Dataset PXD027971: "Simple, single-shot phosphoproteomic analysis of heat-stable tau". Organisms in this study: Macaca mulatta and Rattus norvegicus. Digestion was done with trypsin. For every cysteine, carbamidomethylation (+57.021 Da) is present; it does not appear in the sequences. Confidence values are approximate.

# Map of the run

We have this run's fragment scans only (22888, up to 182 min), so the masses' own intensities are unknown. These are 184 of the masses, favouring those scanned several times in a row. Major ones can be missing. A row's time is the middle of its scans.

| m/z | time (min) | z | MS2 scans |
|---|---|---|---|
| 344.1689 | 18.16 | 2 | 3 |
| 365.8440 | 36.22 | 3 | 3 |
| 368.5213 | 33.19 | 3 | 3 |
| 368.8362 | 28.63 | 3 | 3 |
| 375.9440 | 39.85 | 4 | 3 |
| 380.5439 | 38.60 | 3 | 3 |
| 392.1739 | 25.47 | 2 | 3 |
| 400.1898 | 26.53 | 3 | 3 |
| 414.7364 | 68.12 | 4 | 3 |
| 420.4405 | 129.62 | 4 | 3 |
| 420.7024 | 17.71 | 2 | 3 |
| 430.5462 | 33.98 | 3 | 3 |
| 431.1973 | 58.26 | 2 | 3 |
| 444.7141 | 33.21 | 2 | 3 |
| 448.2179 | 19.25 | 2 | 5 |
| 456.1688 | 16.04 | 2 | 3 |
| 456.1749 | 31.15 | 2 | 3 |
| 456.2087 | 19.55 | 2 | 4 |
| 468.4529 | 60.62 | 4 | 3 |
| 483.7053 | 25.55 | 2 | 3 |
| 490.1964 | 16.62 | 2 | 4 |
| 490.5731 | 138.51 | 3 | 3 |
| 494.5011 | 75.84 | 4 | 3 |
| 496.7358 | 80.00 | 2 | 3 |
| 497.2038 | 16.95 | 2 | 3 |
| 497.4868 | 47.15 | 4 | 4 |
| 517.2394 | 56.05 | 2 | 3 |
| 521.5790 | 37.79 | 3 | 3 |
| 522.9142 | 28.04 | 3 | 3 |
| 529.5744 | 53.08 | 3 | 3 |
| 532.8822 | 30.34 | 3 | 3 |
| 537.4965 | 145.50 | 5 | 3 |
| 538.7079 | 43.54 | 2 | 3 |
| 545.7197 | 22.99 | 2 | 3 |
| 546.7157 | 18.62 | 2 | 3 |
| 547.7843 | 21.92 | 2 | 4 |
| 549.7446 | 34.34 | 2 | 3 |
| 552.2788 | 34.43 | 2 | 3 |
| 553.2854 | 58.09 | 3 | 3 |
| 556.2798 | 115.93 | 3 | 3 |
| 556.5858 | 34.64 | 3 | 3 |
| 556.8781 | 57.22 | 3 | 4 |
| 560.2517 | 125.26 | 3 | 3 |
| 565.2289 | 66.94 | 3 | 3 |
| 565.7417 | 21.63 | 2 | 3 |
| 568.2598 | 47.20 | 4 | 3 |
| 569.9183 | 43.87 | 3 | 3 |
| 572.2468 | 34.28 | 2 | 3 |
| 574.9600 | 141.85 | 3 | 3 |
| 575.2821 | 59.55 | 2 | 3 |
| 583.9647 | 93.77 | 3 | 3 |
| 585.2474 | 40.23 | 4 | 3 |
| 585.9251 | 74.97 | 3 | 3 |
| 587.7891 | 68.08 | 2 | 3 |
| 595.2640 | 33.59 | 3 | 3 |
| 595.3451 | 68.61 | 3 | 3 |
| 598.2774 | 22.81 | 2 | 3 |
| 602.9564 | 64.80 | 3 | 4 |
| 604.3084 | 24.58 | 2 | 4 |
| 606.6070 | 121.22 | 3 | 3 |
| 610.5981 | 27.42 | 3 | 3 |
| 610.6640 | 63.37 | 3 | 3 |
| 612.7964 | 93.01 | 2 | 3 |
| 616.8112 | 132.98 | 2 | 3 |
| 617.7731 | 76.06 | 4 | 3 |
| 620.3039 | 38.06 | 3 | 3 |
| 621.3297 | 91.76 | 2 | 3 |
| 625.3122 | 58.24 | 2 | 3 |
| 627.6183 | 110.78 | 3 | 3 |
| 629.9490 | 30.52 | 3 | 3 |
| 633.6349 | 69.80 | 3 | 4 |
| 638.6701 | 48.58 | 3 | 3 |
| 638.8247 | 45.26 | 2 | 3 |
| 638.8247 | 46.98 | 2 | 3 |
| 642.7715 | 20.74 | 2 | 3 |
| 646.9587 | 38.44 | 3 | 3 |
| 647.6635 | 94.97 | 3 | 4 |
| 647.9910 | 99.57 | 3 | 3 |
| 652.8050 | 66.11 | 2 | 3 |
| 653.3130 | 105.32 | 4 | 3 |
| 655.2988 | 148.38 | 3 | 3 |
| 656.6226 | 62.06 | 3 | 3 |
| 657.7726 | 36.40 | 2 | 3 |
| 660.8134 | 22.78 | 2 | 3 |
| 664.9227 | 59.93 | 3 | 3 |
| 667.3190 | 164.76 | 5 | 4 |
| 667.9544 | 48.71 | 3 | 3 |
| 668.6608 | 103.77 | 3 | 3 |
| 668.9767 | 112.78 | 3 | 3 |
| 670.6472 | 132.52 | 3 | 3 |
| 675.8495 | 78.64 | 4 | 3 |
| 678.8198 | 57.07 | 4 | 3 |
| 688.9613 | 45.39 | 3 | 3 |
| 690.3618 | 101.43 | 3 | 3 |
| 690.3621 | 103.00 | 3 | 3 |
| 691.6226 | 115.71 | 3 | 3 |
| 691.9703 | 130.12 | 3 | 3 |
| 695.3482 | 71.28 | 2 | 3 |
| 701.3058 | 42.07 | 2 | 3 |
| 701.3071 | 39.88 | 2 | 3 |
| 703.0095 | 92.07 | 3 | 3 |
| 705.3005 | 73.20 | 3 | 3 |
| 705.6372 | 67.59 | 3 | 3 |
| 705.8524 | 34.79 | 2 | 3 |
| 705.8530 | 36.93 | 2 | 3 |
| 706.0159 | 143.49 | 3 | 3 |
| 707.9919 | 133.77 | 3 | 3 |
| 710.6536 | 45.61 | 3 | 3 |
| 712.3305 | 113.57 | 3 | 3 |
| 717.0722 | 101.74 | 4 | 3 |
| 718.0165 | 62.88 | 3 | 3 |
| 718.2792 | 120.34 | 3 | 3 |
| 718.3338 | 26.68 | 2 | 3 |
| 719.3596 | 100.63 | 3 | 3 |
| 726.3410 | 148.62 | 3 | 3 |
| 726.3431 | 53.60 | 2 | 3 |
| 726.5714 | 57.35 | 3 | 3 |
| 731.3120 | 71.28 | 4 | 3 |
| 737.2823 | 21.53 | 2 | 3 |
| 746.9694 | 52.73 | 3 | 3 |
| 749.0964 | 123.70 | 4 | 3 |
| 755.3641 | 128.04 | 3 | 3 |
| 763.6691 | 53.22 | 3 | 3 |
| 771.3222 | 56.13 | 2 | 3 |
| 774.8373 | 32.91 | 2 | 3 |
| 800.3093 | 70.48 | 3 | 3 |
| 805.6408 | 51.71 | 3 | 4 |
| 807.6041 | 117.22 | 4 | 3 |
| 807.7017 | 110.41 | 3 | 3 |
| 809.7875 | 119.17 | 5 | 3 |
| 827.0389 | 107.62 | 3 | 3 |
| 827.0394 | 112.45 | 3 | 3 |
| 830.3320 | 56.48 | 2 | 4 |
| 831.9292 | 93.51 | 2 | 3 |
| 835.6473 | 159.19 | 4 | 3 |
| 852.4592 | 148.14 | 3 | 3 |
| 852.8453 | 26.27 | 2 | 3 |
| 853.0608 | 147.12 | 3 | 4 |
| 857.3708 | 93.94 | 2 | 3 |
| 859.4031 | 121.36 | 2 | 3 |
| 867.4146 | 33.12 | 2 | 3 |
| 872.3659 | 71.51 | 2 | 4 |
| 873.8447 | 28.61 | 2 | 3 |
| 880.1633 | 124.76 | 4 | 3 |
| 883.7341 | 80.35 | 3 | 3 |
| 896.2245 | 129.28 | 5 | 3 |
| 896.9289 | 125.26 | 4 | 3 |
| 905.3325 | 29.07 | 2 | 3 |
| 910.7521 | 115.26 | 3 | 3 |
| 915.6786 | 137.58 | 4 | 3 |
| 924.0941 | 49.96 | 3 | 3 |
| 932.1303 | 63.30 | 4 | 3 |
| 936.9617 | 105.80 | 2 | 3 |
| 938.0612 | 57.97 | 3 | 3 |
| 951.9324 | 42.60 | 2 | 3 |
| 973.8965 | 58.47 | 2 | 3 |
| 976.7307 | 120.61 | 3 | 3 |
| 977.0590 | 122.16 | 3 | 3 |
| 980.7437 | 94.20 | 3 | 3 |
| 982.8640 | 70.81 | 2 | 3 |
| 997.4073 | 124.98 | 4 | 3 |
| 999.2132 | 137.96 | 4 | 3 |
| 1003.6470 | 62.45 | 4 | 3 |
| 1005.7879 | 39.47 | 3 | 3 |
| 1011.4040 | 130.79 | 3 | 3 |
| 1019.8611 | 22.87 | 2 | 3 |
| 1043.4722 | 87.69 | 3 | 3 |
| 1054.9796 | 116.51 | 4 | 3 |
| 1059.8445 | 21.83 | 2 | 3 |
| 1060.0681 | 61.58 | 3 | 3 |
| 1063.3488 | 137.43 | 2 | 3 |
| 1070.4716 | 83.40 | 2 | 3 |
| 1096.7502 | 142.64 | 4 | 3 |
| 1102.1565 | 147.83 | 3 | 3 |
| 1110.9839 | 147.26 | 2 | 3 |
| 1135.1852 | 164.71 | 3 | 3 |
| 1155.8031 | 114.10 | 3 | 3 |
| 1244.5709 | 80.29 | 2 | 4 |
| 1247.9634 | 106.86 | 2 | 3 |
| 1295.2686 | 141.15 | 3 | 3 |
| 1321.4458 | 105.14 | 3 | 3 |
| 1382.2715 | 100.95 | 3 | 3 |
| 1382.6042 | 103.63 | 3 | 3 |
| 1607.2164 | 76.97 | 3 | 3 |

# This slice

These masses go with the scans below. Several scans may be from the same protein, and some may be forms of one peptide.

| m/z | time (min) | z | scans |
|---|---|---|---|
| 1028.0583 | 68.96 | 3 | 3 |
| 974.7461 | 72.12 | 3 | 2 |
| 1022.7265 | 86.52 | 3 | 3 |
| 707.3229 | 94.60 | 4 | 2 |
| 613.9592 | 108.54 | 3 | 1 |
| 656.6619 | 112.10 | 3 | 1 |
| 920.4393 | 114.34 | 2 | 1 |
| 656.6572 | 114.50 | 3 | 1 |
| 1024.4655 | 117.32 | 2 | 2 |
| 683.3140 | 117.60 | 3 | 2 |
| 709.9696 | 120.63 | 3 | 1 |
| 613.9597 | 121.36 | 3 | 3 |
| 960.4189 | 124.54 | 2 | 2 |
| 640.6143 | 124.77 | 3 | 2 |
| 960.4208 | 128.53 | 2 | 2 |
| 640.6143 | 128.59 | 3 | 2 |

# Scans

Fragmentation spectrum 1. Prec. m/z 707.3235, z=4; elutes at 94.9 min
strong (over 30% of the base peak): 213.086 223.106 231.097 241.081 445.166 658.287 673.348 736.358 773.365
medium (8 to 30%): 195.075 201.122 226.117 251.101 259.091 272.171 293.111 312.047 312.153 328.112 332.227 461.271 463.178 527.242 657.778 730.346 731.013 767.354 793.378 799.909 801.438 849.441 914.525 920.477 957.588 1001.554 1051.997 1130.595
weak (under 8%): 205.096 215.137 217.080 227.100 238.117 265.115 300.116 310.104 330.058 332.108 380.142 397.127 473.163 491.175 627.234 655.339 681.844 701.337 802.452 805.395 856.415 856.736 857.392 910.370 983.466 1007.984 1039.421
ID: EESYESSGEHESLTMESLKPDEGKK, 99%
Protein: Microtubule-associated protein 2 (Map2, P15146, Rattus norvegicus)
Peak identities: 231.097 a(2), 241.081 b(2)-H2O, 259.091 b(2), 328.112 b(3)-H2O, 332.227 y(3), 380.142 int ESY, 461.271 y(4), 491.175 b(4)-H2O, 527.242 int PDEGK, 655.339 y(6)-H2O, 673.348 y(6), 681.844 y(12)++, 701.337 y(19)+++, 730.346 y(20)+++, 773.365 y(21)+++, 801.438 y(7), 856.736 y(23)+++, 914.525 y(8), 1001.554 y(9), 1007.984 y(18)++, 1130.595 y(10)

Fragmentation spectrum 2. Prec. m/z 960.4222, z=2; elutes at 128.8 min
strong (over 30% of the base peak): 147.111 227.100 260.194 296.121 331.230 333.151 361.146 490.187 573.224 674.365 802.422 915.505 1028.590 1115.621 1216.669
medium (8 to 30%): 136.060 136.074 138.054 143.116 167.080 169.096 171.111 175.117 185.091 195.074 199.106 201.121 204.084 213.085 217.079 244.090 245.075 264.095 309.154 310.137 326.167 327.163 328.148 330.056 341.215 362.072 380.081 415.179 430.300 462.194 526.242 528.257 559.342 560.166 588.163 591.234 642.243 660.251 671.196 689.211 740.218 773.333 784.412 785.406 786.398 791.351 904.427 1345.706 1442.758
ID: ET(+79.97)S(+79.97)PETSLIQDEVALK, 99%
Protein: Microtubule-associated protein 2 (Map2, P15146, Rattus norvegicus)
Peak identities: 143.116 int VA-CO, 147.111 y(1), 171.111 int VA, 199.106 int PE-CO, 201.121 int SL, 213.085 b(2)-H3PO4, 217.079 int DE-CO, 227.100 int PE, 244.090 int QD, 245.075 int DE, 260.194 y(2), 310.137 int PET-H2O, 328.148 int PET, 331.230 y(3), 380.081 b(3)-H3PO4, 415.179 int PETS, 430.300 y(4), 559.342 y(5), 674.365 y(6), 784.412 y(7)-H2O, 802.422 y(7), 915.505 y(8), 1028.590 y(9), 1115.621 y(10), 1216.669 y(11), 1345.706 y(12), 1442.758 y(13)

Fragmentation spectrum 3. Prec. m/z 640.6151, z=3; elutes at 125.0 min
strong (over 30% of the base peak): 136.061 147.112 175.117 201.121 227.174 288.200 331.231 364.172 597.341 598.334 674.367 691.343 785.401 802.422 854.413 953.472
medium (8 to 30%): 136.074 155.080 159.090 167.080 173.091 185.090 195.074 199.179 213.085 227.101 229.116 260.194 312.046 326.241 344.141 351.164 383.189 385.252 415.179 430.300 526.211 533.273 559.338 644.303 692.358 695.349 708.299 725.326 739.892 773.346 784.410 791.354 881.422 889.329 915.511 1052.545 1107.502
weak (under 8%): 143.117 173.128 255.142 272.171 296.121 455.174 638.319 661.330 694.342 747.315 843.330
ID: ETS(+79.97)PETS(+79.97)LIQDEVALK, 45%; or ETS(+79.97)PET(+79.97)SLIQDEVALK, 20%; or ET(+79.97)SPETS(+79.97)LIQDEVALK, 10%; or ETSPET(+79.97)S(+79.97)LIQDEVALK, 10%
The site of the modification is ambiguous.
Protein: Microtubule-associated protein 2 (Map2, P15146, Rattus norvegicus)
Peak identities (first sequence): 147.112 y(1), 213.085 b(2)-H2O, 260.194 y(2), 331.231 y(3), 344.141 int DEV, 415.179 int DEVA, 430.300 y(4), 526.211 b(5)-H3PO4, 559.338 y(5), 674.367 y(6), 784.410 y(7)-H2O, 785.401 y(7)-NH3, 802.422 y(7), 915.511 y(8)

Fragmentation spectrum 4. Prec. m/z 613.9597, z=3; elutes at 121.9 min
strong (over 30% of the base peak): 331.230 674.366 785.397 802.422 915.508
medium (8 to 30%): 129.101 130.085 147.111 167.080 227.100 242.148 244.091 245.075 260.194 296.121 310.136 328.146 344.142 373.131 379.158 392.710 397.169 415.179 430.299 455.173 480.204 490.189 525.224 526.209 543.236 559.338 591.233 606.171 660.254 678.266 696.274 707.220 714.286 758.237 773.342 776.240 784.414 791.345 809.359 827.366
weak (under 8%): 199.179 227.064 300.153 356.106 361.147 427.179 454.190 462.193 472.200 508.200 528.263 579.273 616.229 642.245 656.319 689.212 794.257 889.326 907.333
Against scan 2, the neutral mass is about 79.97 Da lighter. The peaks in common include scan 2's y(1), y(2), y(3), y(4), y(5), y(6), y(7) and y(8).
ID: ETS(+79.97)PETSLIQDEVALK, 85%; or ET(+79.97)SPETSLIQDEVALK, 10%
The site of the modification is ambiguous.
Protein: Microtubule-associated protein 2 (Map2, P15146, Rattus norvegicus)
Peak identities (first sequence): 129.101 y(1)-H2O, 130.085 y(1)-NH3, 147.111 y(1), 227.064 int DE-H2O, 227.100 int PE, 242.148 int IQ, 244.091 int QD, 245.075 int DE, 260.194 y(2), 300.153 int EVA, 310.136 int PET-H2O, 328.146 int PET, 331.230 y(3), 344.142 int DEV, 373.131 int QDE, 392.710 y(7)-H2O++, 397.169 b(4)-H3PO4, 415.179 int PETS, 430.299 y(4), 472.200 int QDEV, 526.209 b(5)-H3PO4, 528.263 int PETSL, 559.338 y(5), 606.171 b(5)-H2O, 674.366 y(6), 707.220 b(6)-H2O, 714.286 b(7)-H3PO4, 784.414 y(7)-H2O, 785.397 y(7)-NH3, 794.257 b(7)-H2O, 802.422 y(7), 827.366 b(8)-H3PO4, 907.333 b(8)-H2O, 915.508 y(8)

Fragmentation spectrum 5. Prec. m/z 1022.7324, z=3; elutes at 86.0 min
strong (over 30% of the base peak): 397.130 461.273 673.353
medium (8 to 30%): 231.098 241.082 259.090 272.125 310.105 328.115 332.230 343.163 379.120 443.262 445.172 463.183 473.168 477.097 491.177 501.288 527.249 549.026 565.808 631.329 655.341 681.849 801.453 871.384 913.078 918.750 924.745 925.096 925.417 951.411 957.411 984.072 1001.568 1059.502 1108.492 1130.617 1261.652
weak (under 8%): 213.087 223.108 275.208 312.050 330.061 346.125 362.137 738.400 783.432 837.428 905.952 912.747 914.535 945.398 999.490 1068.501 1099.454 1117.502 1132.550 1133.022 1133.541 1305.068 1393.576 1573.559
Against scan 1, the neutral mass is about 239.91 Da heavier. The peaks in common include that scan's y(3), y(4), y(6), y(7), y(8), y(9), y(10) and y(12)++.
ID: EESYES(+79.97)S(+79.97)GEHES(+79.97)LTMESLKPDEGKK, 80%; or EES(+79.97)YES(+79.97)SGEHES(+79.97)LTMESLKPDEGKK, 5%
The site of the modification is ambiguous.
Protein: Microtubule-associated protein 2 (Map2, P15146, Rattus norvegicus)
Peak identities (first sequence): 213.087 int PD, 231.098 a(2), 241.082 b(2)-H2O, 259.090 b(2), 275.208 y(2), 328.115 b(3)-H2O, 332.230 y(3), 346.125 b(3), 362.137 int TME, 443.262 y(4)-H2O, 461.273 y(4), 491.177 b(4)-H2O, 501.288 y(9)++, 527.249 int PDEGK, 565.808 y(10)++, 631.329 y(11)++, 655.341 y(6)-H2O, 673.353 y(6), 681.849 y(12)++, 738.400 y(13)++, 783.432 y(7)-H2O, 801.453 y(7), 837.428 y(15)-H3PO4++, 905.952 y(16)-H3PO4++, 914.535 y(8), 1001.568 y(9), 1130.617 y(10), 1261.652 y(11)

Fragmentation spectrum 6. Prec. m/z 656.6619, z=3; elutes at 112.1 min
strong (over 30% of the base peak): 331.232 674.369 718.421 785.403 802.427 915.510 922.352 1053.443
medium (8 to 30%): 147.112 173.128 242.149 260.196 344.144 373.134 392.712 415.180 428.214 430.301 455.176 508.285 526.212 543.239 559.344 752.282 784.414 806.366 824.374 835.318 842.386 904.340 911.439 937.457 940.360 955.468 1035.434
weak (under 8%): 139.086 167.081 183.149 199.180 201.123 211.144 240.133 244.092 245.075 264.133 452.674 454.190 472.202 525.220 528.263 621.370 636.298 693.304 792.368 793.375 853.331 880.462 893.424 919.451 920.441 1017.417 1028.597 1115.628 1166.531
Against scan 2, the neutral mass is about 48.13 Da heavier. The peaks in common include that scan's y(3), y(4), y(5), y(6), y(7), y(8), y(9) and y(10).
ID: KETS(+79.97)PETSLIQDEVALK, 80%; or KET(+79.97)SPETSLIQDEVALK, 10%
The site of the modification is ambiguous.
Protein: Microtubule-associated protein 2 (Map2, P15146, Rattus norvegicus)
Peak identities (first sequence): 147.112 y(1), 173.128 int SL-CO, 201.123 int SL, 240.133 b(2)-H2O, 242.149 int IQ, 244.092 int QD, 245.075 int DE, 260.196 y(2), 331.232 y(3), 344.144 int DEV, 373.134 int QDE, 392.712 y(7)-H2O++, 415.180 int PETS, 428.214 b(4)-H3PO4, 430.301 y(4), 472.202 int QDEV, 528.263 int PETSL, 559.344 y(5), 674.369 y(6), 752.282 b(6), 784.414 y(7)-H2O, 785.403 y(7)-NH3, 802.427 y(7), 835.318 b(7)-H2O, 842.386 b(8)-H3PO4, 853.331 b(7), 915.510 y(8), 922.352 b(8)-H2O, 940.360 b(8), 955.468 b(9)-H3PO4, 1028.597 y(9), 1035.434 b(9)-H2O, 1053.443 b(9), 1115.628 y(10), 1166.531 b(10)

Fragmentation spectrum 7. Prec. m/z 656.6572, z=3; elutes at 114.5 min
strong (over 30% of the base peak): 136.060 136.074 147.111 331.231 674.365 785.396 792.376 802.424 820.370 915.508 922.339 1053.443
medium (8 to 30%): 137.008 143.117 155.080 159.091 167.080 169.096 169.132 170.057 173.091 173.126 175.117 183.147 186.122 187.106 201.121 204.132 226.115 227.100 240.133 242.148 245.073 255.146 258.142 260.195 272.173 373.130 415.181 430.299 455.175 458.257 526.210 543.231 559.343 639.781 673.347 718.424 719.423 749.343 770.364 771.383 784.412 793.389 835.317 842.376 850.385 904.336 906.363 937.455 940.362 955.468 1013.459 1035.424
Compared with scan 2, this peptide measures about 48.12 Da heavier. Shared peaks include that scan's y(1), y(2), y(3), y(4), y(5), y(6), y(7) and y(8).
ID: KETS(+79.97)PETSLIQDEVALK, 80%; or KET(+79.97)SPETSLIQDEVALK, 15%
The site of the modification is ambiguous.
Protein: Microtubule-associated protein 2 (Map2, P15146, Rattus norvegicus)
Peak identities (first sequence): 147.111 y(1), 173.126 int SL-CO, 201.121 int SL, 227.100 int PE, 240.133 b(2)-H2O, 242.148 int IQ, 245.073 int DE, 258.142 b(2), 260.195 y(2), 331.231 y(3), 373.130 int QDE, 415.181 int PETS, 430.299 y(4), 458.257 y(8)++, 559.343 y(5), 674.365 y(6), 784.412 y(7)-H2O, 785.396 y(7)-NH3, 802.424 y(7), 835.317 b(7)-H2O, 842.376 b(8)-H3PO4, 915.508 y(8), 922.339 b(8)-H2O, 940.362 b(8), 955.468 b(9)-H3PO4, 1035.424 b(9)-H2O, 1053.443 b(9)

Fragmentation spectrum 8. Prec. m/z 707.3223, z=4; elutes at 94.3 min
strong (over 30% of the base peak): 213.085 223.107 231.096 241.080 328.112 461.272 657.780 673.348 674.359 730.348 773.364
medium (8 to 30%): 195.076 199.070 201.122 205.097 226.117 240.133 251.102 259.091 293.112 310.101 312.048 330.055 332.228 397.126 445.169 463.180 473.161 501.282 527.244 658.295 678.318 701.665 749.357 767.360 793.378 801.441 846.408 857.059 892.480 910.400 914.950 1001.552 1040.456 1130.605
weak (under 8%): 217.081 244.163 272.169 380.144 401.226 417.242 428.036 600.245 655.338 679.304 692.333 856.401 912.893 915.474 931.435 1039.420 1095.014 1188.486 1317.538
The same precursor as scan 1. Recurring here: scan 1's y(3), y(4), y(6), y(7), y(9), y(10), y(20)+++ and y(21)+++.
ID: EESYESSGEHESLTMESLKPDEGKK, 90%
Protein: Microtubule-associated protein 2 (Map2, P15146, Rattus norvegicus)
Peak identities: 231.096 a(2), 241.080 b(2)-H2O, 259.091 b(2), 328.112 b(3)-H2O, 332.228 y(3), 380.144 int ESY, 401.226 y(7)++, 461.272 y(4), 501.282 y(9)++, 527.244 int PDEGK, 655.338 y(6)-H2O, 673.348 y(6), 730.348 y(20)+++, 773.364 y(21)+++, 801.441 y(7), 914.950 y(16)++, 1001.552 y(9), 1095.014 y(20)++, 1130.605 y(10)

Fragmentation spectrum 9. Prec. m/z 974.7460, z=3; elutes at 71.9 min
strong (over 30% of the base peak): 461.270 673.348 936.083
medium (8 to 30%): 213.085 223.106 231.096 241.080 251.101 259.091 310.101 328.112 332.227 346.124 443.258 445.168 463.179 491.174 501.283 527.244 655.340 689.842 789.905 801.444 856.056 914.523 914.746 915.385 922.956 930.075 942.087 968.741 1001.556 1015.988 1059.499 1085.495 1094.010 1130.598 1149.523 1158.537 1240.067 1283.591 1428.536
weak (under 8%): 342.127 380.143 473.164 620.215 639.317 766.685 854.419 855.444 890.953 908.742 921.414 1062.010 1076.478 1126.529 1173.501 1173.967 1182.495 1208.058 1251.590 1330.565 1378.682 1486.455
Relative to scan 1, this peptide measures about 95.95 Da heavier. The peaks in common include scan 1's b(2), y(3), y(4), y(6), y(7), y(8), y(9) and y(10).
ID: EESYES(+79.97)SGEHESLTM(+15.99)ESLKPDEGKK, 90%; or EESYESS(+79.97)GEHESLTM(+15.99)ESLKPDEGKK, 5%
The site of the modification is ambiguous.
Protein: Microtubule-associated protein 2 (Map2, P15146, Rattus norvegicus)
Peak identities (first sequence): 213.085 int PD, 223.106 int SY-CO, 231.096 a(2), 241.080 b(2)-H2O, 251.101 int SY, 259.091 b(2), 328.112 b(3)-H2O, 332.227 y(3), 342.127 int PDE, 346.124 b(3), 380.143 int ESY, 443.258 y(4)-H2O, 461.270 y(4), 491.174 b(4)-H2O, 501.283 y(9)++, 527.244 int PDEGK, 620.215 b(5)-H2O, 639.317 y(11)++, 655.340 y(6)-H2O, 673.348 y(6), 689.842 y(12)++, 789.905 y(14)++, 801.444 y(7), 854.419 y(15)++, 890.953 y(16)-CH4SO++, 914.523 y(8), 922.956 y(16)++, 942.087 parent-H3PO4+++, 968.741 parent-H2O+++, 1001.556 y(9), 1015.988 y(18)++, 1059.499 y(19)++, 1094.010 y(20)-H3PO4++, 1130.598 y(10), 1158.537 y(21)-H3PO4++, 1173.967 b(20)++, 1182.495 b(21)-H3PO4++, 1240.067 y(22)-H3PO4++, 1283.591 y(23)-H3PO4++, 1378.682 y(12)

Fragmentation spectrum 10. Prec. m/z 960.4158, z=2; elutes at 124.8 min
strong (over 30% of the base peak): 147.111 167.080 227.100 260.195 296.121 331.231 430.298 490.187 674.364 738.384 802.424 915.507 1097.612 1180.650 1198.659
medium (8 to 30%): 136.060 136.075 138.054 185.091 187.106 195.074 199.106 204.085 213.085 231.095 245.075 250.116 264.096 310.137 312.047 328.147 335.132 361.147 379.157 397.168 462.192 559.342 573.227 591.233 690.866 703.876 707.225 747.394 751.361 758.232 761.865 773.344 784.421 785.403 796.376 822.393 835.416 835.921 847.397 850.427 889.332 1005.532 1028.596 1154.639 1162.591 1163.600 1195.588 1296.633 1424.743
The same precursor as scan 2, but 4 min earlier. A modification may sit on another residue here, which would move the fragments between the two sites. Shared peaks include that scan's y(2), y(3), y(4), y(5), y(6), y(7), y(8) and y(9).
ID: ETS(+79.97)PETS(+79.97)LIQDEVALK, 99%
Protein: Microtubule-associated protein 2 (Map2, P15146, Rattus norvegicus)
Peak identities: 147.111 y(1), 199.106 int PE-CO, 213.085 b(2)-H2O, 227.100 int PE, 231.095 b(2), 245.075 int DE, 260.195 y(2), 310.137 int PET-H2O, 328.147 int PET, 331.231 y(3), 397.168 b(4)-H3PO4, 430.298 y(4), 559.342 y(5), 674.364 y(6), 707.225 b(6)-H2O, 761.865 y(13)++, 784.421 y(7)-H2O, 785.403 y(7)-NH3, 796.376 y(14)-H3PO4++, 802.424 y(7), 915.507 y(8), 1028.596 y(9), 1097.612 y(10)-H3PO4, 1195.588 y(10), 1198.659 y(11)-H3PO4, 1296.633 y(11), 1424.743 y(13)-H3PO4

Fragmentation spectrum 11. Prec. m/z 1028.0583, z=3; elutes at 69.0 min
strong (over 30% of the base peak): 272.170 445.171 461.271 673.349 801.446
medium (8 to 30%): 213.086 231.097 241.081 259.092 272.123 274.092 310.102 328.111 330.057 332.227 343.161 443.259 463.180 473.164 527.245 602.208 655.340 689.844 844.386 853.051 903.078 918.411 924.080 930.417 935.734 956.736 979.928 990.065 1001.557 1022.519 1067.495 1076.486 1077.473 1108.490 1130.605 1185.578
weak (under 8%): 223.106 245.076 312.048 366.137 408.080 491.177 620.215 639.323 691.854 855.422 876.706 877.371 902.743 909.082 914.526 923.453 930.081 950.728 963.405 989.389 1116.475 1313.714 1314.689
ID: EES(+79.97)YES(+79.97)S(+79.97)GEHESLTM(+15.99)ESLKPDEGKK, 40%; or EES(+79.97)YES(+79.97)SGEHES(+79.97)LTM(+15.99)ESLKPDEGKK, 25%; or EES(+79.97)YESS(+79.97)GEHES(+79.97)LTM(+15.99)ESLKPDEGKK, 20%; or EESYES(+79.97)S(+79.97)GEHES(+79.97)LTM(+15.99)ESLKPDEGKK, 5%
The site of the modification is ambiguous.
Protein: Microtubule-associated protein 2 (Map2, P15146, Rattus norvegicus)
Peak identities (first sequence): 213.086 int PD, 231.097 a(2), 241.081 b(2)-H2O, 245.076 int DE, 259.092 b(2), 328.111 b(3)-H3PO4, 332.227 y(3), 408.080 b(3)-H2O, 443.259 y(4)-H2O, 461.271 y(4), 491.177 b(4)-H3PO4, 527.245 int PDEGK, 620.215 b(5)-H3PO4, 639.323 y(11)++, 655.340 y(6)-H2O, 673.349 y(6), 689.844 y(12)++, 801.446 y(7), 914.526 y(8), 1001.557 y(9), 1130.605 y(10), 1314.689 y(12)-CH4SO

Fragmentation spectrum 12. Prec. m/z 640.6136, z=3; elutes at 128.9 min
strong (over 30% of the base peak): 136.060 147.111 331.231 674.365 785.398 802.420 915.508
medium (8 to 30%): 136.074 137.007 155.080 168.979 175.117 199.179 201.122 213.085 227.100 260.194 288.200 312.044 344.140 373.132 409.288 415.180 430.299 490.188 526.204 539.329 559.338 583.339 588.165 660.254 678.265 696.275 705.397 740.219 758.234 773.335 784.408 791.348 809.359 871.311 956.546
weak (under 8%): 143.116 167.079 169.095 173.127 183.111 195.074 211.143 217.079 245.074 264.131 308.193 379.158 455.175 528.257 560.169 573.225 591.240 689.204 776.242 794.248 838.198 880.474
ID: ETS(+79.97)PET(+79.97)SLIQDEVALK, 30%; or ETS(+79.97)PETS(+79.97)LIQDEVALK, 30%; or ET(+79.97)S(+79.97)PETSLIQDEVALK, 15%; or ET(+79.97)SPET(+79.97)SLIQDEVALK, 5%
The site of the modification is ambiguous.
Protein: Microtubule-associated protein 2 (Map2, P15146, Rattus norvegicus)
Peak identities (first sequence): 147.111 y(1), 173.127 int SL-CO, 183.111 int SL-H2O, 201.122 int SL, 213.085 b(2)-H2O, 217.079 int DE-CO, 227.100 int PE, 245.074 int DE, 260.194 y(2), 331.231 y(3), 344.140 int DEV, 373.132 int QDE, 415.180 int DEVA, 430.299 y(4), 526.204 b(5)-H3PO4, 559.338 y(5), 674.365 y(6), 784.408 y(7)-H2O, 785.398 y(7)-NH3, 794.248 b(7)-H3PO4, 802.420 y(7), 915.508 y(8)

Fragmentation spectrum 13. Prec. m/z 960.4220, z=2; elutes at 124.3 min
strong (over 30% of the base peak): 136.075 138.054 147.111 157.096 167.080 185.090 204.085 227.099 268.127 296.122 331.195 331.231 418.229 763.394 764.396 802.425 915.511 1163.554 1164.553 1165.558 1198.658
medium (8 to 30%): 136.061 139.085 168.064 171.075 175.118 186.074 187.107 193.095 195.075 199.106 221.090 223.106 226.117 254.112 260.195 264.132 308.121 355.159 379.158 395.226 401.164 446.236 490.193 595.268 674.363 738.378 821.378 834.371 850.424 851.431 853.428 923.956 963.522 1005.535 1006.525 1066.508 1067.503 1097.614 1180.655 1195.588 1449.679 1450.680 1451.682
The same precursor as scan 2, but 5 min earlier. A modification may sit on another residue here, which would move the fragments between the two sites. The peaks in common include that scan's y(1), y(2), y(3), y(6), y(7) and y(8).
ID: ETS(+79.97)PETS(+79.97)LIQDEVALK, 65%; or ET(+79.97)SPETS(+79.97)LIQDEVALK, 25%
The site of the modification is ambiguous.
Protein: Microtubule-associated protein 2 (Map2, P15146, Rattus norvegicus)
Peak identities (first sequence): 147.111 y(1), 260.195 y(2), 331.231 y(3), 674.363 y(6), 802.425 y(7), 915.511 y(8), 1097.614 y(10)-H3PO4, 1195.588 y(10), 1198.658 y(11)-H3PO4

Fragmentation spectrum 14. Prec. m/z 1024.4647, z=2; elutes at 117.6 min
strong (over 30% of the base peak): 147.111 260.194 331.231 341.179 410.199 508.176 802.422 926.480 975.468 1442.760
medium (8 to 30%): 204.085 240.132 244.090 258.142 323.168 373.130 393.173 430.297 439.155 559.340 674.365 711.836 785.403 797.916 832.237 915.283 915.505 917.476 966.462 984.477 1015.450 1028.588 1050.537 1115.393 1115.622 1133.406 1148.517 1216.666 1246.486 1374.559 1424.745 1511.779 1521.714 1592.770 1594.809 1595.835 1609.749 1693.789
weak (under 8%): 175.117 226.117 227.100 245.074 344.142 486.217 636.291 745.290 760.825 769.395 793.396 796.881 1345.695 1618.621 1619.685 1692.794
Compared with scan 2, the neutral mass is about 128.09 Da heavier. Recurring here: that scan's y(5), y(6), y(7), y(8), y(9), y(10), y(11) and y(13).
ID: KET(+79.97)S(+79.97)PETSLIQDEVALK, 99%
Protein: Microtubule-associated protein 2 (Map2, P15146, Rattus norvegicus)
Peak identities: 147.111 y(1), 227.100 int PE, 240.132 b(2)-H2O, 244.090 int QD, 245.074 int DE, 258.142 b(2), 260.194 y(2), 331.231 y(3), 341.179 b(3)-H3PO4, 344.142 int DEV, 373.130 int QDE, 430.297 y(4), 439.155 b(3), 486.217 int IQDE, 508.176 b(4)-H3PO4, 559.340 y(5), 674.365 y(6), 745.290 b(12)++, 760.825 b(13)-H3PO4++, 785.403 y(7)-NH3, 802.422 y(7), 832.237 b(6), 915.283 b(7)-H2O, 915.505 y(8), 975.468 parent-H3PO4++, 1015.450 parent-H2O++, 1028.588 y(9), 1115.393 b(9)-H2O, 1115.622 y(10), 1133.406 b(9), 1148.517 b(10)-H3PO4, 1216.666 y(11), 1246.486 b(10), 1424.745 y(13)-H2O, 1442.760 y(13), 1511.779 y(14)-H3PO4, 1609.749 y(14), 1618.621 b(13), 1692.794 y(15)-H3PO4, 1693.789 y(15)-H3PO4 13C

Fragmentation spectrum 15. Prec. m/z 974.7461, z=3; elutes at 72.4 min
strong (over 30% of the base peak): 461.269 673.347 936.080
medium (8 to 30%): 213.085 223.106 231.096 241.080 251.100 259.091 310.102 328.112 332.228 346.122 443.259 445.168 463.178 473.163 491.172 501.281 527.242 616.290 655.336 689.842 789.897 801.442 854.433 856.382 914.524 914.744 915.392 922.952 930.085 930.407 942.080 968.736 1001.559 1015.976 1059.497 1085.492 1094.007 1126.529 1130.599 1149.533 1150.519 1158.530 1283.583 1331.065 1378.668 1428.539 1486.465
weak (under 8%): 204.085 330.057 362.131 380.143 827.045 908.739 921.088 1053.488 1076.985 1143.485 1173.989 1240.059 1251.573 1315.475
Same precursor as scan 9. Recurring here: scan 9's y(9)++, y(10), y(12), y(12)++, y(14)++, y(16)++, y(18)++ and y(19)++.
ID: EESYES(+79.97)SGEHESLTM(+15.99)ESLKPDEGKK, 90%; or EESYESS(+79.97)GEHESLTM(+15.99)ESLKPDEGKK, 5%
The site of the modification is ambiguous.
Protein: Microtubule-associated protein 2 (Map2, P15146, Rattus norvegicus)
Peak identities (first sequence): 213.085 int PD, 223.106 int SY-CO, 231.096 a(2), 241.080 b(2)-H2O, 251.100 int SY, 259.091 b(2), 328.112 b(3)-H2O, 332.228 y(3), 346.122 b(3), 362.131 int ESY-H2O, 380.143 int ESY, 443.259 y(4)-H2O, 461.269 y(4), 491.172 b(4)-H2O, 501.281 y(9)++, 527.242 int PDEGK, 655.336 y(6)-H2O, 673.347 y(6), 689.842 y(12)++, 789.897 y(14)++, 801.442 y(7), 914.524 y(8), 922.952 y(16)++, 942.080 parent-H3PO4+++, 968.736 parent-H2O+++, 1001.559 y(9), 1015.976 y(18)++, 1059.497 y(19)++, 1094.007 y(20)-H3PO4++, 1130.599 y(10), 1158.530 y(21)-H3PO4++, 1240.059 y(22)-H3PO4++, 1283.583 y(23)-H3PO4++, 1378.668 y(12)

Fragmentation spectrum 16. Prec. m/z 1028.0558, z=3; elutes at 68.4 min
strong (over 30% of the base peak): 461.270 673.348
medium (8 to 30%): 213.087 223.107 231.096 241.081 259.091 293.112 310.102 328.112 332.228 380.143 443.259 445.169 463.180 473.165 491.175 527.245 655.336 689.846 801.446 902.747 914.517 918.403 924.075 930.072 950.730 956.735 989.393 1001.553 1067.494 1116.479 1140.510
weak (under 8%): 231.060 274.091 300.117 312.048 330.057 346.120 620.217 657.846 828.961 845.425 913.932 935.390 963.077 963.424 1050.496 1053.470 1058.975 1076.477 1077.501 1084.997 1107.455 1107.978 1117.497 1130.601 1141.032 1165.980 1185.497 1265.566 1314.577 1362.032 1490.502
Relative to scan 15, this peptide measures about 159.93 Da heavier. Recurring here: scan 15's y(3), y(4), y(6), y(7), y(8), y(9), y(10) and y(12)++.
ID: EESYES(+79.97)S(+79.97)GEHES(+79.97)LTM(+15.99)ESLKPDEGKK, 50%; or EES(+79.97)YES(+79.97)SGEHES(+79.97)LTM(+15.99)ESLKPDEGKK, 25%
The site of the modification is ambiguous.
Protein: Microtubule-associated protein 2 (Map2, P15146, Rattus norvegicus), if the peptide is right
Peak identities (first sequence): 213.087 int PD, 231.096 a(2), 241.081 b(2)-H2O, 259.091 b(2), 293.112 int YE, 328.112 b(3)-H2O, 332.228 y(3), 346.120 b(3), 380.143 int ESY, 443.259 y(4)-H2O, 461.270 y(4), 491.175 b(4)-H2O, 527.245 int PDEGK, 620.217 b(5)-H2O, 655.336 y(6)-H2O, 657.846 y(12)-CH4SO++, 673.348 y(6), 689.846 y(12)++, 801.446 y(7), 845.425 y(15)-H3PO4++, 914.517 y(8), 1001.553 y(9), 1130.601 y(10)

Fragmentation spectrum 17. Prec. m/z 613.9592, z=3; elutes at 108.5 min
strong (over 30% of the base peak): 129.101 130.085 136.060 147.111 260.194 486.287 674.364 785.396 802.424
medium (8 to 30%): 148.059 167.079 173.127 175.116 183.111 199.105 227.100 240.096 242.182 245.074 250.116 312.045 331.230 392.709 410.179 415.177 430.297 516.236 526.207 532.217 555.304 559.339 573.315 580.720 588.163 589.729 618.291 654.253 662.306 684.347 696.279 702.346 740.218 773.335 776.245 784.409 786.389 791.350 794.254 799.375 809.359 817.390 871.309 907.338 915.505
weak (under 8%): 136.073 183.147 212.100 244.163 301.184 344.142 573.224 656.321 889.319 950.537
Same precursor as scan 4, but 13 min earlier. The peaks in common include that scan's y(1), y(2), y(3), y(4), y(5), y(6), y(7) and y(8).
ID: ETS(+79.97)PETSLIQDEVALK, 75%; or ET(+79.97)SPETSLIQDEVALK, 10%; or ETSPET(+79.97)SLIQDEVALK, 5%; or ETSPETS(+79.97)LIQDEVALK, 5%
The site of the modification is ambiguous.
Protein: Microtubule-associated protein 2 (Map2, P15146, Rattus norvegicus)
Peak identities (first sequence): 129.101 y(1)-H2O, 130.085 y(1)-NH3, 147.111 y(1), 242.182 y(2)-H2O, 260.194 y(2), 331.230 y(3), 344.142 int DEV, 392.709 y(7)-H2O++, 415.177 int PETS, 430.297 y(4), 526.207 b(5)-H3PO4, 559.339 y(5), 674.364 y(6), 784.409 y(7)-H2O, 785.396 y(7)-NH3, 794.254 b(7)-H2O, 802.424 y(7), 907.338 b(8)-H2O, 915.505 y(8)

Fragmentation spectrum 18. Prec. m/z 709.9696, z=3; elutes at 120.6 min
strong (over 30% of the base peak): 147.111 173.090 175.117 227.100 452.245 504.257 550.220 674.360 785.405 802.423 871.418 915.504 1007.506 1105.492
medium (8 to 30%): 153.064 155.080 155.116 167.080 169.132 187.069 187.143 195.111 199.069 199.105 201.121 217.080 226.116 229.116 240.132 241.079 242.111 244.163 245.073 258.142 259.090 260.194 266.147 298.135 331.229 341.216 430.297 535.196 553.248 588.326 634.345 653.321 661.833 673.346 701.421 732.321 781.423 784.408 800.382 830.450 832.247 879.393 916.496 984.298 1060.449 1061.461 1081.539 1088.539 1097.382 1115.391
Against scan 14, this peptide measures about 79.97 Da heavier. Recurring here: that scan's b(6), y(1), y(2), y(3), y(4), y(6), y(7) and y(8).
ID: KET(+79.97)S(+79.97)PETS(+79.97)LIQDEVALK, 60%; or KET(+79.97)S(+79.97)PET(+79.97)SLIQDEVALK, 25%; or KETS(+79.97)PET(+79.97)S(+79.97)LIQDEVALK, 10%
The site of the modification is ambiguous.
Protein: Microtubule-associated protein 2 (Map2, P15146, Rattus norvegicus)
Peak identities (first sequence): 147.111 y(1), 240.132 b(2)-H2O, 258.142 b(2), 260.194 y(2), 331.229 y(3), 430.297 y(4), 674.360 y(6), 784.408 y(7)-H2O, 802.423 y(7), 832.247 b(6), 915.504 y(8), 1115.391 b(9)-H3PO4

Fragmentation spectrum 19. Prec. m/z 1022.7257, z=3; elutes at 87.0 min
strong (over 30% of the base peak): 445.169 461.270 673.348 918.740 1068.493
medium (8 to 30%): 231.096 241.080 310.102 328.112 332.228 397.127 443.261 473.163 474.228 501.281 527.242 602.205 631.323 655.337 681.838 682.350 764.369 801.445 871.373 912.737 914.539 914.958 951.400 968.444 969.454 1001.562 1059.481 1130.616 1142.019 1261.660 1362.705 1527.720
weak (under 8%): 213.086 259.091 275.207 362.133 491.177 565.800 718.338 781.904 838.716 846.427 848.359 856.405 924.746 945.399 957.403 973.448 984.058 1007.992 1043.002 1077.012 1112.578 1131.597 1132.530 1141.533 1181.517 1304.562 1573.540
Compared with scan 15, this peptide measures about 143.94 Da heavier. Recurring here: scan 15's y(3), y(4), y(6), y(7), y(8), y(9), y(9)++ and y(10).
ID: EES(+79.97)YES(+79.97)S(+79.97)GEHESLTMESLKPDEGKK, 90%
Protein: Microtubule-associated protein 2 (Map2, P15146, Rattus norvegicus)
Peak identities: 213.086 int PD, 231.096 a(2), 241.080 b(2)-H2O, 259.091 b(2), 275.207 y(2), 328.112 b(3)-H3PO4, 332.228 y(3), 443.261 y(4)-H2O, 461.270 y(4), 491.177 b(4)-H3PO4, 501.281 y(9)++, 527.242 int PDEGK, 565.800 y(10)++, 631.323 y(11)++, 655.337 y(6)-H2O, 673.348 y(6), 681.838 y(12)++, 781.904 y(14)++, 801.445 y(7), 846.427 y(15)++, 914.539 y(8), 914.958 y(16)++, 1001.562 y(9), 1007.992 y(18)++, 1112.578 y(10)-H2O, 1130.616 y(10), 1261.660 y(11), 1362.705 y(12)

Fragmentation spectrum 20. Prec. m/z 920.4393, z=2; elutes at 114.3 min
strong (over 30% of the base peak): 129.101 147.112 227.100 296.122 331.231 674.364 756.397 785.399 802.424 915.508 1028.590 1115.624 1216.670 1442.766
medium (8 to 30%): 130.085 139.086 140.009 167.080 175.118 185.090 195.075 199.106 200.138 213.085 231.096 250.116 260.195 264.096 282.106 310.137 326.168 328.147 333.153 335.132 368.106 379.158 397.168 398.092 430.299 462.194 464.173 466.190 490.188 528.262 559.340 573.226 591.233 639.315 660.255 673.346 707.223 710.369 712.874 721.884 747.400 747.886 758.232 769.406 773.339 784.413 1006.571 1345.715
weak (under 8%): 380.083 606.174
Same neutral mass as scan 4, in a different charge state, but 8 min earlier. The peaks in common include scan 4's y(1), y(2), y(3), y(4), y(5), y(6), y(7) and y(8).
ID: ETS(+79.97)PETSLIQDEVALK, 99%
Protein: Microtubule-associated protein 2 (Map2, P15146, Rattus norvegicus)
Peak identities: 129.101 y(1)-H2O, 130.085 y(1)-NH3, 147.112 y(1), 199.106 int PE-CO, 213.085 b(2)-H2O, 227.100 int PE, 231.096 b(2), 260.195 y(2), 310.137 int PET-H2O, 328.147 int PET, 331.231 y(3), 380.083 b(3)-H2O, 397.168 b(4)-H3PO4, 398.092 b(3), 430.299 y(4), 528.262 int PETSL, 559.340 y(5), 606.174 b(5)-H2O, 674.364 y(6), 707.223 b(6)-H2O, 712.874 y(13)-H2O++, 721.884 y(13)++, 756.397 y(14)-H3PO4++, 784.413 y(7)-H2O, 785.399 y(7)-NH3, 802.424 y(7), 915.508 y(8), 1028.590 y(9), 1115.624 y(10), 1216.670 y(11), 1345.715 y(12), 1442.766 y(13)

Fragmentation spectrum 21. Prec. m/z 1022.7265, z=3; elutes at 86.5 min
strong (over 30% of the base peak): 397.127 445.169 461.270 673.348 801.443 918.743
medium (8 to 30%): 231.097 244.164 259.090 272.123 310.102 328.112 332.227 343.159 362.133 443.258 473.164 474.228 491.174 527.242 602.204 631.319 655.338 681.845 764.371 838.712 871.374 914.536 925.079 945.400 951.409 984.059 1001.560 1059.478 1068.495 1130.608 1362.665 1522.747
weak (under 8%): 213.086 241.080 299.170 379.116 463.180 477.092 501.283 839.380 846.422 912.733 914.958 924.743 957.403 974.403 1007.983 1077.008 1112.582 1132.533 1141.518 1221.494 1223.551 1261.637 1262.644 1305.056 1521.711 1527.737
The same precursor as scan 19. The peaks in common include that scan's y(9)++, y(10), y(11), y(11)++, y(12)++, y(15)++, y(16)++ and y(18)++.
ID: EES(+79.97)YES(+79.97)S(+79.97)GEHESLTMESLKPDEGKK, 90%
Protein: Microtubule-associated protein 2 (Map2, P15146, Rattus norvegicus)
Peak identities: 213.086 int PD, 231.097 a(2), 241.080 b(2)-H2O, 259.090 b(2), 328.112 b(3)-H3PO4, 332.227 y(3), 443.258 y(4)-H2O, 461.270 y(4), 491.174 b(4)-H3PO4, 501.283 y(9)++, 527.242 int PDEGK, 631.319 y(11)++, 655.338 y(6)-H2O, 673.348 y(6), 681.845 y(12)++, 801.443 y(7), 846.422 y(15)++, 914.536 y(8), 914.958 y(16)++, 1001.560 y(9), 1007.983 y(18)++, 1112.582 y(10)-H2O, 1130.608 y(10), 1261.637 y(11), 1262.644 y(11) 13C, 1362.665 y(12)

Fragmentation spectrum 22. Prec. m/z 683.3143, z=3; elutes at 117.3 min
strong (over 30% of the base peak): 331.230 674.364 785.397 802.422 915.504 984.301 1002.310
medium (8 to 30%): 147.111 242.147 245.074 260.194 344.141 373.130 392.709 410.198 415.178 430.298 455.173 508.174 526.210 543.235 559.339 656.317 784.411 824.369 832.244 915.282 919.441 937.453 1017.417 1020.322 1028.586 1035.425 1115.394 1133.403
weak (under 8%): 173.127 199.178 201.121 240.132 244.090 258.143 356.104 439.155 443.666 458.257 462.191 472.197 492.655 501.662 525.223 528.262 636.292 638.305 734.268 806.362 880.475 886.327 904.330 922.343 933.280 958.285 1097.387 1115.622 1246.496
The same neutral mass as scan 14, in a different charge state and at about the same time. The peaks in common include that scan's y(3), y(4), y(5), y(6), y(7), y(8), y(9) and y(10).
ID: KET(+79.97)S(+79.97)PETSLIQDEVALK, 99%
Protein: Microtubule-associated protein 2 (Map2, P15146, Rattus norvegicus)
Peak identities: 147.111 y(1), 173.127 int SL-CO, 201.121 int SL, 240.132 b(2)-H2O, 242.147 int IQ, 244.090 int QD, 245.074 int DE, 258.143 b(2), 260.194 y(2), 331.230 y(3), 344.141 int DEV, 373.130 int QDE, 392.709 y(7)-H2O++, 415.178 int PETS, 430.298 y(4), 439.155 b(3), 458.257 y(8)++, 472.197 int QDEV, 501.662 b(8)-H2O++, 508.174 b(4)-H3PO4, 528.262 int PETSL, 559.339 y(5), 674.364 y(6), 734.268 b(6)-H3PO4, 784.411 y(7)-H2O, 785.397 y(7)-NH3, 802.422 y(7), 832.244 b(6), 915.282 b(7)-H2O, 915.504 y(8), 922.343 b(8)-H3PO4, 1002.310 b(8)-H2O, 1020.322 b(8), 1028.586 y(9), 1035.425 b(9)-H3PO4, 1115.394 b(9)-H2O, 1115.622 y(10), 1133.403 b(9), 1246.496 b(10)

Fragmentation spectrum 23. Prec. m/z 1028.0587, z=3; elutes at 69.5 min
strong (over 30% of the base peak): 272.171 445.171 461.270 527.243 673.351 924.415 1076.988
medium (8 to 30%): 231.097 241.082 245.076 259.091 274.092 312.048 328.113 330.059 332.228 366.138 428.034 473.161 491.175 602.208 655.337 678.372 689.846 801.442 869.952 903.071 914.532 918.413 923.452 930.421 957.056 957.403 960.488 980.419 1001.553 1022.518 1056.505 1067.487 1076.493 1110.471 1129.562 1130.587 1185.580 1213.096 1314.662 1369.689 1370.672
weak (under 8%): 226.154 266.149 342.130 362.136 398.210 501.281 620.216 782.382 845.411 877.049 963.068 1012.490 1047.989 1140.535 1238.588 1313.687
ID: EESYES(+79.97)S(+79.97)GEHES(+79.97)LTM(+15.99)ESLKPDEGKK, 30%; or EES(+79.97)YES(+79.97)SGEHES(+79.97)LTM(+15.99)ESLKPDEGKK, 25%; or EES(+79.97)YESS(+79.97)GEHES(+79.97)LTM(+15.99)ESLKPDEGKK, 20%; or EES(+79.97)YES(+79.97)S(+79.97)GEHESLTM(+15.99)ESLKPDEGKK, 10%
The site of the modification is ambiguous.
Protein: Microtubule-associated protein 2 (Map2, P15146, Rattus norvegicus)
Peak identities (first sequence): 231.097 a(2), 241.082 b(2)-H2O, 259.091 b(2), 328.113 b(3)-H2O, 332.228 y(3), 342.130 int PDE, 461.270 y(4), 491.175 b(4)-H2O, 501.281 y(9)++, 527.243 int PDEGK, 620.216 b(5)-H2O, 655.337 y(6)-H2O, 673.351 y(6), 689.846 y(12)++, 801.442 y(7), 845.411 y(15)-H3PO4++, 914.532 y(8), 1001.553 y(9), 1130.587 y(10)

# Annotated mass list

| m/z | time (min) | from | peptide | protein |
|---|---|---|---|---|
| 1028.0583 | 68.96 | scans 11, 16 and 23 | EESYES(+79.97)S(+79.97)GEHES(+79.97)LTM(+15.99)ESLKPDEGKK (uncertain) | Map2, if the peptide is right |
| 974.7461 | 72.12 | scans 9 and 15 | EESYES(+79.97)SGEHESLTM(+15.99)ESLKPDEGKK (site uncertain) | Map2 |
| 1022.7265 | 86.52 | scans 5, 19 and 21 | EES(+79.97)YES(+79.97)S(+79.97)GEHESLTMESLKPDEGKK | Map2 |
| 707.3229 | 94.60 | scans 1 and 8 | EESYESSGEHESLTMESLKPDEGKK | Map2 |
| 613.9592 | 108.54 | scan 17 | ETS(+79.97)PETSLIQDEVALK (site uncertain) | Map2 |
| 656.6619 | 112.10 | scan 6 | KETS(+79.97)PETSLIQDEVALK (site uncertain) | Map2 |
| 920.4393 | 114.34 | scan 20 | ETS(+79.97)PETSLIQDEVALK | Map2 |
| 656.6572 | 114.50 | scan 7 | KETS(+79.97)PETSLIQDEVALK (site uncertain) | Map2 |
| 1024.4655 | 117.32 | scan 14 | KET(+79.97)S(+79.97)PETSLIQDEVALK | Map2 |
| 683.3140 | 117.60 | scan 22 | KET(+79.97)S(+79.97)PETSLIQDEVALK | Map2 |
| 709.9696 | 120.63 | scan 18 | KET(+79.97)S(+79.97)PETS(+79.97)LIQDEVALK (site uncertain) | Map2 |
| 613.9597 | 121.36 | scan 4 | ETS(+79.97)PETSLIQDEVALK (site uncertain) | Map2 |
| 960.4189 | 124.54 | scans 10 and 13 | ETS(+79.97)PETS(+79.97)LIQDEVALK | Map2 |
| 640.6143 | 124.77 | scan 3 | ETS(+79.97)PETS(+79.97)LIQDEVALK (site uncertain) | Map2 |
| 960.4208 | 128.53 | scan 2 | ET(+79.97)S(+79.97)PETSLIQDEVALK | Map2 |
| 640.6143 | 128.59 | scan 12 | ETS(+79.97)PET(+79.97)SLIQDEVALK (site uncertain) | Map2 |

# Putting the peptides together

- Scans 1, 2, 3, 4, 5, 6, 7, 8, 9, 10, 11, 12, 13, 14, 15, 17, 18, 19, 20, 21, 22 and 23: 3 peptides of Microtubule-associated protein 2 (Map2, P15146, Rattus norvegicus). These scans cover residues 1135-1175 of its 1861 residues. Scan 16 may belong here too.